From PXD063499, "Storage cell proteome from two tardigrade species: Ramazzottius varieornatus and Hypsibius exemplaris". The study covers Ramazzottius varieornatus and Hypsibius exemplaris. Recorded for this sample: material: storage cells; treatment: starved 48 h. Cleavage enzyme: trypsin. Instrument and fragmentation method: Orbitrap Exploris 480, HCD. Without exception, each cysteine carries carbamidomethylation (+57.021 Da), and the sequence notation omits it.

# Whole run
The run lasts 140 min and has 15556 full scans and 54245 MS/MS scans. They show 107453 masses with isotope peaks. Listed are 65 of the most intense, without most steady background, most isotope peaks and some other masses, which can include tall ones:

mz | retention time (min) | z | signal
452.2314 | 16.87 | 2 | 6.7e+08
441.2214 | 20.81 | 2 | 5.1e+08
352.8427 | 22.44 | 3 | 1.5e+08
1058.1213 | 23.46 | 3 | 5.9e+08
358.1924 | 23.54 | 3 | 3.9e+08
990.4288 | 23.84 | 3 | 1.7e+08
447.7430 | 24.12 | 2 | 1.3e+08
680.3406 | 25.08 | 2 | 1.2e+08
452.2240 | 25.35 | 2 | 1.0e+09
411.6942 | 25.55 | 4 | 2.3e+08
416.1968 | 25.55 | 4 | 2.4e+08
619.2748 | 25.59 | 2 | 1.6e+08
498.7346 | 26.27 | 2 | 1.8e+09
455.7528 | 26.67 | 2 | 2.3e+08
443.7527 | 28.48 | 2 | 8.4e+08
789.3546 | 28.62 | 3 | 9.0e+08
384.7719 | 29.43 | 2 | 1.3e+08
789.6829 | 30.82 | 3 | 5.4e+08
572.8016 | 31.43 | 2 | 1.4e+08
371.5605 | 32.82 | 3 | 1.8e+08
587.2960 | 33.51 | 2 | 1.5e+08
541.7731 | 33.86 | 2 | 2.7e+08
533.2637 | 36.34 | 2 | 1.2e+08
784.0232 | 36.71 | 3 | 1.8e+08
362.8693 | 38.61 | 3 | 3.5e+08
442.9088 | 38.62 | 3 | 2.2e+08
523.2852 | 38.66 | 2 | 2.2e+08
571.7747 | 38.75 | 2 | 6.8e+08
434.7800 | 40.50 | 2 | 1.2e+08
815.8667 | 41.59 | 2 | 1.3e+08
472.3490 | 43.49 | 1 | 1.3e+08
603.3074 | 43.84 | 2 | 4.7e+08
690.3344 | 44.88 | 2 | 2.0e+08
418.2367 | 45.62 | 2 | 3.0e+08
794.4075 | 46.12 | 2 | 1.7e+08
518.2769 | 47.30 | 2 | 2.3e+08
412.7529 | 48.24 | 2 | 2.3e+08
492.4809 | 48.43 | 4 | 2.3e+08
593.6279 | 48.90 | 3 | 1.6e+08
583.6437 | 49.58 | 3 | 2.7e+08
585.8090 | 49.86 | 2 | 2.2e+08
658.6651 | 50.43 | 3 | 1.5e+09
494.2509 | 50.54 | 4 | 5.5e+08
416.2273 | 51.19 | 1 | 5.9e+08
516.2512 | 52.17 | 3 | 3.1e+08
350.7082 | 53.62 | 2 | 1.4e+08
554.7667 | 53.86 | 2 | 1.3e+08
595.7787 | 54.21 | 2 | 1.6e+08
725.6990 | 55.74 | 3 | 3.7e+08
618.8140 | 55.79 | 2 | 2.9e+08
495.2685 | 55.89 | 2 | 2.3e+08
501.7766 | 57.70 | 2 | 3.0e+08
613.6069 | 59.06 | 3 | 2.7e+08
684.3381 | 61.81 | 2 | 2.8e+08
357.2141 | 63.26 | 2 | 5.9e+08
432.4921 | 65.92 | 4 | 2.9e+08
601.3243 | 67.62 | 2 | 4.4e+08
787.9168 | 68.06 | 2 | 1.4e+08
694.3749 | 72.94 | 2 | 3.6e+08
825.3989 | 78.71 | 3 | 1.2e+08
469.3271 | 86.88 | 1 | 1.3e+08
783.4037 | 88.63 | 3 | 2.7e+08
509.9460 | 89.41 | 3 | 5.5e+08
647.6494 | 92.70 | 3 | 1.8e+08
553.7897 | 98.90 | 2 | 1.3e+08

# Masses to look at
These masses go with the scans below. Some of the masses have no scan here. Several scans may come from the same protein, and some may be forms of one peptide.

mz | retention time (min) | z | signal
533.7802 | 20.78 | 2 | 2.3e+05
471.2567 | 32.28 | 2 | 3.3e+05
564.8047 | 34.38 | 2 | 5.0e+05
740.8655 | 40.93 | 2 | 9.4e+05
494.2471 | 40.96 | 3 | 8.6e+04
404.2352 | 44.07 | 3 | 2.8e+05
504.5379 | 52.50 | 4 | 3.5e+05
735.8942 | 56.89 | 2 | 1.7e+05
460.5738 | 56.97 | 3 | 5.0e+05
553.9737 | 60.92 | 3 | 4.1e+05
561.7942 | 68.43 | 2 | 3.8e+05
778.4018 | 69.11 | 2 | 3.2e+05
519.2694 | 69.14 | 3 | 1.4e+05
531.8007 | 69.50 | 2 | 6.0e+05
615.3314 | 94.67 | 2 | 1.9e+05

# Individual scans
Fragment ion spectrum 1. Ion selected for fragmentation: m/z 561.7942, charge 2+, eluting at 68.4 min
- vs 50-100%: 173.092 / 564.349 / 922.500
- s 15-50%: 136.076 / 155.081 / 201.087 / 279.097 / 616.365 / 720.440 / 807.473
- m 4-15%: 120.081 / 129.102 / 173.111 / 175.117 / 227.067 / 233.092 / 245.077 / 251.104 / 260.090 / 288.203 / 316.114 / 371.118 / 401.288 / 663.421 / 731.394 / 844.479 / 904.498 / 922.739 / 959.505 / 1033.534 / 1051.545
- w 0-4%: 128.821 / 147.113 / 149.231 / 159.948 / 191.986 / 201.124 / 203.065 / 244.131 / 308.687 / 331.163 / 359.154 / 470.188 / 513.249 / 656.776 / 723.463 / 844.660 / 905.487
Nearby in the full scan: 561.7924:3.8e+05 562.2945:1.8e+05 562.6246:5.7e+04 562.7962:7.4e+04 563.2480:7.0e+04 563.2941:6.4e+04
Fragment assignments:
136.076  immonium Y
173.092  a2
175.117  y1
201.087  b2
203.065  internal DS
227.067  internal ED-H2O
244.131  internal SGV
245.077  internal ED
260.090  internal DSG
288.203  y2
316.114  b3
359.154  internal DSGV
401.288  y3
564.349  y4
663.421  y5
720.440  y6
807.473  y7
904.498  y8-H2O
922.500  y8
1033.534  y9-H2O
1051.545  y9
Top candidate: AEDSGVYLLR, high, 99%
From: Ig-like domain-containing protein (RvY_08838-1, A0A1D1V7D9)
Likely co-fragmented peptide: YDLDPTASIK [z=2] - y1 147.113, b2 279.097, y6 616.365, y7 731.394, y8 844.479, y9 959.505

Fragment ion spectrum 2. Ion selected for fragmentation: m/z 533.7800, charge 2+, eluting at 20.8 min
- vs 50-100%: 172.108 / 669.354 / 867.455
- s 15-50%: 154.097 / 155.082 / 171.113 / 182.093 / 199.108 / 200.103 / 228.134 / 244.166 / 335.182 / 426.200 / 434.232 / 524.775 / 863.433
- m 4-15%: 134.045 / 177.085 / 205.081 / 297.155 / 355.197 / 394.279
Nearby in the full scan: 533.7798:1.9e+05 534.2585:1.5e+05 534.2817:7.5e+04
Fragment assignments:
171.113  internal PT-CO
172.108  a2
182.093  b2-H2O
199.108  internal PT
200.103  b2
244.166  y2
297.155  b3
335.182  y6²⁺
355.197  y3-H2O
426.200  internal PAQE
434.232  y8²⁺
524.775  parent-H2O²⁺
669.354  y6
867.455  y8
Top candidate: QAPTPAQEPK, medium, 70%
From: Ig-like domain-containing protein (RvY_08838-1, A0A1D1V7D9), if the peptide is right

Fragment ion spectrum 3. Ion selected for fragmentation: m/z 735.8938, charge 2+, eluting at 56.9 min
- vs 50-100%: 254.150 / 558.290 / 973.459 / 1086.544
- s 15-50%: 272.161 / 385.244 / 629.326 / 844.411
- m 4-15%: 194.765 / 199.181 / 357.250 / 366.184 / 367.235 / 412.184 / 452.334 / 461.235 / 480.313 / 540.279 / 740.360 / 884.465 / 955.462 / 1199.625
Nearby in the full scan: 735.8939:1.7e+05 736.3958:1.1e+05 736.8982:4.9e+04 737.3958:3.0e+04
Fragment assignments:
254.150  b3-H2O
272.161  b3
357.250  a4
367.235  b4-H2O
385.244  b4
412.184  internal PGGAE
461.235  y5
480.313  b5-H2O
540.279  y6-H2O
558.290  y6
629.326  y7
740.360  y8-NH3
844.411  y9
973.459  y10
1086.544  y11
1199.625  y12
Top candidate: ASIILESQAPGGAEK, high, 99%
From: Ig-like domain-containing protein (RvY_08838-1, A0A1D1V7D9)

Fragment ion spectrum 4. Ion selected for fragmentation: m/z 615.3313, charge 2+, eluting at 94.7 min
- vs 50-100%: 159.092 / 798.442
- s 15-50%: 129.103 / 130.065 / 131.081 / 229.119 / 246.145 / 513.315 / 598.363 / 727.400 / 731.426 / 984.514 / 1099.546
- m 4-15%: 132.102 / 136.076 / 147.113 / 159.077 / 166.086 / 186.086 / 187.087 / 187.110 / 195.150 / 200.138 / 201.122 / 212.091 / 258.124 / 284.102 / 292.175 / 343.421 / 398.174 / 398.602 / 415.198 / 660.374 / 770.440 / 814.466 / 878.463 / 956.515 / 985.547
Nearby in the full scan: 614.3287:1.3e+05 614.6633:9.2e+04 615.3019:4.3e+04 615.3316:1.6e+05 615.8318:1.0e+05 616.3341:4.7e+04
Fragment assignments:
132.102  y1
159.092  immonium W
229.119  y2-NH3
246.145  y2
258.124  internal AW
415.198  y3-NH3
598.363  b5
727.400  b6
770.440  a7
798.442  b7
984.514  b8
Top candidate: KIQDLEAWNL, fairly high, 90%
From: Ig-like domain-containing protein (RvY_08838-1, A0A1D1V7D9)

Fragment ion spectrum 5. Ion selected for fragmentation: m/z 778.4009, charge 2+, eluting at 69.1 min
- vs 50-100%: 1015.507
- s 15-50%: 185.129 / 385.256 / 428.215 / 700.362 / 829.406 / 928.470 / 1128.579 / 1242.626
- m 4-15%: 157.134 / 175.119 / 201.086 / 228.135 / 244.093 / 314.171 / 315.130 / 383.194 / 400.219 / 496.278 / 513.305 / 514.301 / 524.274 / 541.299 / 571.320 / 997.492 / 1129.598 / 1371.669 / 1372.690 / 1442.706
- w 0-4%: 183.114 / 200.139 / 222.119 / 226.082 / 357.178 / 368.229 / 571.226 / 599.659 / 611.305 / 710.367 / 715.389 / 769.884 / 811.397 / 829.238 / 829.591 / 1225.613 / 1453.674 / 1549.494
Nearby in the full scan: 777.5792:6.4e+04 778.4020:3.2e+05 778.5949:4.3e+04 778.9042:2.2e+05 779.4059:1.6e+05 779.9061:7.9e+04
Fragment assignments:
157.134  a2
175.119  y1
185.129  b2
200.139  internal NL-CO
201.086  internal AE
226.082  internal EN-H2O
228.135  internal NL
244.093  internal EN
314.171  b3
315.130  internal AEN
357.178  internal ENL
368.229  y3-NH3
385.256  y3
400.219  a4
428.215  b4
513.305  a5
514.301  y4
524.274  b5-NH3
541.299  b5
571.320  y5
611.305  b6-NH3
700.362  y6
710.367  b7-NH3
769.884  parent-NH3²⁺
811.397  y7-H2O
829.406  y7
928.470  y8
997.492  y9-H2O
1015.507  y9
1225.613  y11-NH3
1242.626  y11
1371.669  y12
1442.706  y13
Top candidate: LAENLSVEEGEPLR, high, 99%
From: Ig-like domain-containing protein (RvY_08838-1, A0A1D1V7D9)

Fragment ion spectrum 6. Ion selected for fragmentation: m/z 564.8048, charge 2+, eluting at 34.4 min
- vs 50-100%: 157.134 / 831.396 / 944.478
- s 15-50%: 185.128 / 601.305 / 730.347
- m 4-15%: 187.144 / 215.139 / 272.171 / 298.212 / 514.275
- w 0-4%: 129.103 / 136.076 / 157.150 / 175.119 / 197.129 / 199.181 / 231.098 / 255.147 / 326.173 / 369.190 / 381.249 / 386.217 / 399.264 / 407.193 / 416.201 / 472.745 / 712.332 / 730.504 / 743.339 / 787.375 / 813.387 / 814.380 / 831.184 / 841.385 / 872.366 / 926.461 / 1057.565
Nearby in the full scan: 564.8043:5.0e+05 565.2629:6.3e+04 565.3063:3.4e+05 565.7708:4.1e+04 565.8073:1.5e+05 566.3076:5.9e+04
Fragment assignments:
157.134  a2
175.119  y1
185.128  b2
187.144  internal IT-CO
197.129  internal IT-H2O
215.139  internal IT
231.098  internal TE
255.147  y2-NH3
272.171  y2
298.212  b3
369.190  y3-NH3
381.249  b4-H2O
386.217  y3
399.264  b4
407.193  y7-H2O²⁺
416.201  y7²⁺
472.745  y8²⁺
514.275  y4
601.305  y5
712.332  y6-H2O
730.347  y6
813.387  y7-H2O
831.396  y7
926.461  y8-H2O
944.478  y8
1057.565  y9
Top candidate: AIITESQNPR, high, 99%
From: Ig-like domain-containing protein (RvY_08838-1, A0A1D1V7D9)

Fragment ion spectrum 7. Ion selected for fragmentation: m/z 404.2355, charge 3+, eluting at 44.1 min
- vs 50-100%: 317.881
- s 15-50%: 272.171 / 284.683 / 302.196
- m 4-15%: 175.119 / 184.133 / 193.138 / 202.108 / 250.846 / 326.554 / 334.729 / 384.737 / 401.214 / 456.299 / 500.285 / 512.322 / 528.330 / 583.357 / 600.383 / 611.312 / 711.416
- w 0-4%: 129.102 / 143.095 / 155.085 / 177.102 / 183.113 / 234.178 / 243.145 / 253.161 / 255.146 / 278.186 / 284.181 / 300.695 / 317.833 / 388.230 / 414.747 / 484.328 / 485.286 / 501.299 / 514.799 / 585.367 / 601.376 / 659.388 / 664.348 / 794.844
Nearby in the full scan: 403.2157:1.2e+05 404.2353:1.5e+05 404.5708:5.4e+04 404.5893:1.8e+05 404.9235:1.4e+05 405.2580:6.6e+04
Fragment assignments:
175.119  y1
255.146  y2-NH3
272.171  y2
401.214  y3
484.328  a4
500.285  y4
512.322  b4
583.357  b5
611.312  y5-NH3
711.416  b6
Top candidate: LRLEAQVEPR, fairly high, 95%
From: Ig-like domain-containing protein (RvY_08838-1, A0A1D1V7D9)

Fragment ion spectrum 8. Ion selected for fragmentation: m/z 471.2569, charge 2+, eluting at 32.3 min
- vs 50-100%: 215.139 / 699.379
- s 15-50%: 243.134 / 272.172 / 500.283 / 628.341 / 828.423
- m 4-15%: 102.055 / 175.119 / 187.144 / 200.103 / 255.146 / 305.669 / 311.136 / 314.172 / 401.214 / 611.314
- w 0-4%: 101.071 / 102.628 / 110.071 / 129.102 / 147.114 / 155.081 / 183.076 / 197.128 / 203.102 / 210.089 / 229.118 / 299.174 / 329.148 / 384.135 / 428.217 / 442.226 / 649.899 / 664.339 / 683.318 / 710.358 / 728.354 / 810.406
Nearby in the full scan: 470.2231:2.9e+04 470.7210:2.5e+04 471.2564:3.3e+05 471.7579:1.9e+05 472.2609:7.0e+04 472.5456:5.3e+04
Relative to scan 7, this peptide measures about 269.19 Da lighter. Shared peaks include that scan's y1, y2, y3 and y4. Moved by the same mass: that scan's b4 to 243.134 (b2 here), b5 to 314.172 (b3 here), b6 to 442.226 (b4 here).
Fragment assignments:
101.071  immonium Q
102.055  immonium E
175.119  y1
200.103  internal AQ
215.139  a2
229.118  internal VE
243.134  b2
255.146  y2-NH3
272.172  y2
299.174  internal AQV
305.669  y5-H2O²⁺
311.136  internal EAQ-H2O
314.172  b3
329.148  internal EAQ
401.214  y3
428.217  internal EAQV
442.226  b4
500.283  y4
611.314  y5-NH3
628.341  y5
699.379  y6
810.406  y7-H2O
828.423  y7
Top candidate: LEAQVEPR, high, 99%
From: Ig-like domain-containing protein (RvY_08838-1, A0A1D1V7D9)

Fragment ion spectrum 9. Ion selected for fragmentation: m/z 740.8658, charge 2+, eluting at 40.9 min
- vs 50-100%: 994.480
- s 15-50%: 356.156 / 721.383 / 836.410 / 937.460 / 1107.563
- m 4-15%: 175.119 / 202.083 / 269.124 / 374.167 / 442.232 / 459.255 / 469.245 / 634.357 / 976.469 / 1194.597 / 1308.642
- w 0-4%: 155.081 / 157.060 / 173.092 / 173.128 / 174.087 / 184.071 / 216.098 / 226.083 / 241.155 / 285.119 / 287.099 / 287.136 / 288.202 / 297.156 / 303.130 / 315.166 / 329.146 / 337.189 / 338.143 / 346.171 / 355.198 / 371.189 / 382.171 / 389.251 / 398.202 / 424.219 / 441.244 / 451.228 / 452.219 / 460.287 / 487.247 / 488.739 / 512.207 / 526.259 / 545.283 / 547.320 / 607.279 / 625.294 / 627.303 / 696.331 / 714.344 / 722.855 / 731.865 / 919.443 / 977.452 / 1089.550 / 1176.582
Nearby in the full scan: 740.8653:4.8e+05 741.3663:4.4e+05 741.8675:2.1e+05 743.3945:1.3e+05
Fragment assignments:
155.081  b2-H2O
173.092  b2
174.087  internal NS-CO
175.119  y1
184.071  internal NS-H2O
202.083  internal NS
216.098  internal TN
269.124  b3-H2O
285.119  internal TNS-H2O
287.136  b3
288.202  y2
297.156  internal NSL-H2O
303.130  internal TNS
315.166  internal NSL
346.171  a4
356.156  b4-H2O
374.167  b4
389.251  y3
459.255  a5
460.287  y4
469.245  b5-H2O
487.247  b5
488.739  y10-H2O²⁺
526.259  b6-H2O
545.283  y11-H2O²⁺
547.320  y5
627.303  b7-H2O
634.357  y6
721.383  y7
731.865  parent-H2O²⁺
836.410  y8
919.443  y9-H2O
937.460  y9
976.469  y10-H2O
977.452  y10-NH3
994.480  y10
1089.550  y11-H2O
1107.563  y11
1176.582  y12-H2O
1194.597  y12
1308.642  y13
Top candidate: ATNSLGTDSSSATIR, high, 99%
From: Ig-like domain-containing protein (RvY_08838-1, A0A1D1V7D9)

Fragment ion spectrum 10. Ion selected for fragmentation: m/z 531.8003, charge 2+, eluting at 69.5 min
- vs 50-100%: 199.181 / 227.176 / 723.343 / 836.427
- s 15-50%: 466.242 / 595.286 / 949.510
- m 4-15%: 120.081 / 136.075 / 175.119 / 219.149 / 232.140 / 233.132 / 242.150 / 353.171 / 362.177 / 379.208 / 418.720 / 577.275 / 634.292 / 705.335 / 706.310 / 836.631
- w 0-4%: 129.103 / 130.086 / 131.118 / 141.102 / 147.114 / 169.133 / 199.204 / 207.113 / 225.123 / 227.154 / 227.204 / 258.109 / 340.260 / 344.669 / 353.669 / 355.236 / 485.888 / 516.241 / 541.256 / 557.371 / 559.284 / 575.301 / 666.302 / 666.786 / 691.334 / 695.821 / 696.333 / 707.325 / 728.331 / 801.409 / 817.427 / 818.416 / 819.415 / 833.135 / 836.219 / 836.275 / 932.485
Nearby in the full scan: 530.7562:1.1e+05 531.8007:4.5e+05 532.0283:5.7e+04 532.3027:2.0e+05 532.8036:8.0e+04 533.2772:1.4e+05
Fragment assignments:
120.081  immonium F
175.119  y1
199.181  a2
227.176  b2
232.140  y2
242.150  internal IQ
258.109  internal QE
340.260  b3
353.171  y6-H2O²⁺
355.236  internal LIQ
362.177  y6²⁺
379.208  y3
418.720  y7²⁺
466.242  y4
577.275  y5-H2O
595.286  y5
705.335  y6-H2O
706.310  y6-NH3
723.343  y6
818.416  y7-H2O
819.415  y7-H2O isotope
836.427  y7
932.485  y8-NH3
949.510  y8
Top candidate: ILIQESFGR, high, 99%
From: Ig-like domain-containing protein (RvY_08838-1, A0A1D1V7D9)

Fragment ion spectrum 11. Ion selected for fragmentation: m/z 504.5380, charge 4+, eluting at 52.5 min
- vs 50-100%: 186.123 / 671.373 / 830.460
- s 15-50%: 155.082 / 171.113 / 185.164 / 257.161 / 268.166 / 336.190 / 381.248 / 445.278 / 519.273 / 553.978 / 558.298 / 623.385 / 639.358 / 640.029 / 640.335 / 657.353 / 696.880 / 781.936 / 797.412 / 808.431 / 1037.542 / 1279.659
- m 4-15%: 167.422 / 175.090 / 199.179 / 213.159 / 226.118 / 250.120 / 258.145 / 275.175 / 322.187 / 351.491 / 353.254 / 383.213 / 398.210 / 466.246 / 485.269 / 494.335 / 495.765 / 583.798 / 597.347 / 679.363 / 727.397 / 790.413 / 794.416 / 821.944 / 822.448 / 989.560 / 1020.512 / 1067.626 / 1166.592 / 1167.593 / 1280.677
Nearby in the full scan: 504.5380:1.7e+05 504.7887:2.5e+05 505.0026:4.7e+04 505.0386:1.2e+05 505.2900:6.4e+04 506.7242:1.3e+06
Fragment assignments:
155.082  internal PG
171.113  b2
186.123  internal GK
257.161  y2-H2O
258.145  y2-NH3
268.166  internal PGL
275.175  y2
336.190  y6²⁺
381.248  internal PGLL
445.278  y4
494.335  internal PGLLL
519.273  y9²⁺
553.978  y15³⁺
583.798  y10²⁺
623.385  b7
639.358  y18³⁺
640.335  y11²⁺
671.373  y6
696.880  y12²⁺
781.936  y14²⁺
790.413  y7-H2O
808.431  y7
821.944  y15-NH3²⁺
822.448  y15-NH3²⁺ isotope
830.460  y15²⁺
1020.512  y9-NH3
1037.542  y9
1166.592  y10
1167.593  y10 isotope
1279.659  y11
Top candidate: VAGKPGLLLETQHPEGLQK, high, 99%
From: Ig-like domain-containing protein (RvY_08838-1, A0A1D1V7D9)

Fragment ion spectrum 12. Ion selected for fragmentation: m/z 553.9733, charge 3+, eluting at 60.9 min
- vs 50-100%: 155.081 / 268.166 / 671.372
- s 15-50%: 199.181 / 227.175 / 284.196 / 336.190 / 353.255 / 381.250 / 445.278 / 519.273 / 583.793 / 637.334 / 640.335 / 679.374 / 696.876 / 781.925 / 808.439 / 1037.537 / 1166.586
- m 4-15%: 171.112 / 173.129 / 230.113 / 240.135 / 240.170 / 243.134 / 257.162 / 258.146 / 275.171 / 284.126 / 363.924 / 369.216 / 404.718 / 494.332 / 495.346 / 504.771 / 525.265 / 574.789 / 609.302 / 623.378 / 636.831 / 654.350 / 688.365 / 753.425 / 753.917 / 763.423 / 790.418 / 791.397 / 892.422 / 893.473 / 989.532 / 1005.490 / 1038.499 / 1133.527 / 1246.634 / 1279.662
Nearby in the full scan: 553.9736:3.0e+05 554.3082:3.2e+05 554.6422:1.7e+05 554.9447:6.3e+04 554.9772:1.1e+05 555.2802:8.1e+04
Against scan 11, the neutral mass is about 355.22 Da lighter. Shared peaks include scan 11's y9, y9²⁺, y10, y10²⁺, y11, y11²⁺, y12²⁺ and y14²⁺. Shifted by that mass: that scan's b7 to 268.166 (b3 here).
Fragment assignments:
155.081  b2
171.112  internal GL
199.181  internal LL-CO
227.175  internal LL
230.113  internal TQ
240.170  a3
243.134  internal LE
257.162  y2-H2O
258.146  y2-NH3
268.166  b3
275.171  y2
284.126  internal PEG
284.196  internal GLL
336.190  y6²⁺
353.255  a4
381.250  b4
404.718  y7²⁺
445.278  y4
494.332  b5
519.273  y9²⁺
525.265  internal PEGLQ
574.789  y10-H2O²⁺
583.793  y10²⁺
623.378  b6
636.831  b12²⁺
637.334  b12²⁺ isotope
640.335  y11²⁺
654.350  y6-NH3
671.372  y6
688.365  y12-NH3²⁺
696.876  y12²⁺
753.425  y13²⁺
781.925  y14²⁺
790.418  y7-H2O
791.397  y7-NH3
808.439  y7
989.532  b9
1037.537  y9
1166.586  y10
1279.662  y11
Top candidate: PGLLLETQHPEGLQK, high, 99%
From: Ig-like domain-containing protein (RvY_08838-1, A0A1D1V7D9)

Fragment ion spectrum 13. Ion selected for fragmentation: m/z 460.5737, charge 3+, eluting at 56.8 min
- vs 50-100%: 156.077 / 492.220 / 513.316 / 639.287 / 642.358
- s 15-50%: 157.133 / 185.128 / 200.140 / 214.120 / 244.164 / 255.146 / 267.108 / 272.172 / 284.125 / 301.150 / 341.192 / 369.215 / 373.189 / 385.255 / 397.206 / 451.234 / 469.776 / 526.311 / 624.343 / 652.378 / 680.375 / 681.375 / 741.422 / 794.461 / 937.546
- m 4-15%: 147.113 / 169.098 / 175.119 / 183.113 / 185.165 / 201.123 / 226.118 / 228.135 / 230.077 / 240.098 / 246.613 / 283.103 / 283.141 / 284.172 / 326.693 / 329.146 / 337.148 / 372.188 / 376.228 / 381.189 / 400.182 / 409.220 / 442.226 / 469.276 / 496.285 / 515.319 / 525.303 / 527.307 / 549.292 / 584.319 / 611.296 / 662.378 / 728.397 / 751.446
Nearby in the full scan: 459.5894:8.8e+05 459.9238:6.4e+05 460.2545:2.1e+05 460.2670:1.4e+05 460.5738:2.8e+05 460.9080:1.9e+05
Fragment assignments:
175.119  y1
246.613  b4²⁺
255.146  y2-NH3
267.108  b2
272.172  y2
373.189  internal PQF
385.255  y3
492.220  b4
496.285  y4-NH3
513.316  y4
611.296  a5
624.343  y5-H2O
639.287  b5
642.358  y5
741.422  y6
Top candidate: HEPQFVEQLPR, high, 99%
From: Ig-like domain-containing protein (RvY_08838-1, A0A1D1V7D9)

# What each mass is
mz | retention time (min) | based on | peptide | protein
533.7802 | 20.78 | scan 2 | QAPTPAQEPK (uncertain) | Ig-like domain-containing protein (A0A1D1V7D9), if the peptide is right
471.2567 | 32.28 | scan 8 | LEAQVEPR | Ig-like domain-containing protein (A0A1D1V7D9)
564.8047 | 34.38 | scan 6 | AIITESQNPR | Ig-like domain-containing protein (A0A1D1V7D9)
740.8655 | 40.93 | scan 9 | ATNSLGTDSSSATIR | Ig-like domain-containing protein (A0A1D1V7D9)
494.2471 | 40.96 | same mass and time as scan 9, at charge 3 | ATNSLGTDSSSATIR | Ig-like domain-containing protein (A0A1D1V7D9)
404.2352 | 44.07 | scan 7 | LRLEAQVEPR | Ig-like domain-containing protein (A0A1D1V7D9)
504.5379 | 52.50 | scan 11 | VAGKPGLLLETQHPEGLQK | Ig-like domain-containing protein (A0A1D1V7D9)
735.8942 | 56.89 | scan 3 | ASIILESQAPGGAEK | Ig-like domain-containing protein (A0A1D1V7D9)
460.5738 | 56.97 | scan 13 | HEPQFVEQLPR | Ig-like domain-containing protein (A0A1D1V7D9)
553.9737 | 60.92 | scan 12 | PGLLLETQHPEGLQK | Ig-like domain-containing protein (A0A1D1V7D9)
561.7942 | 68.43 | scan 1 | AEDSGVYLLR | Ig-like domain-containing protein (A0A1D1V7D9)
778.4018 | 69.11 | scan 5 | LAENLSVEEGEPLR | Ig-like domain-containing protein (A0A1D1V7D9)
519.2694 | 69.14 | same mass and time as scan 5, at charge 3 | LAENLSVEEGEPLR | Ig-like domain-containing protein (A0A1D1V7D9)
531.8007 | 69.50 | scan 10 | ILIQESFGR | Ig-like domain-containing protein (A0A1D1V7D9)
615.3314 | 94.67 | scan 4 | KIQDLEAWNL | Ig-like domain-containing protein (A0A1D1V7D9)

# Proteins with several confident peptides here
- Scans 1, 3, 4, 5, 6, 7, 8, 9, 10, 11, 12 and 13: 12 peptides of Ig-like domain-containing protein (RvY_08838-1, A0A1D1V7D9). These scans cover residues 352-360, 438-451, 499-508, 613-646, 667-677, 687-696, 902-916, 1038-1047 and 1051-1060 of its 1060 residues. Scan 2 may belong here too.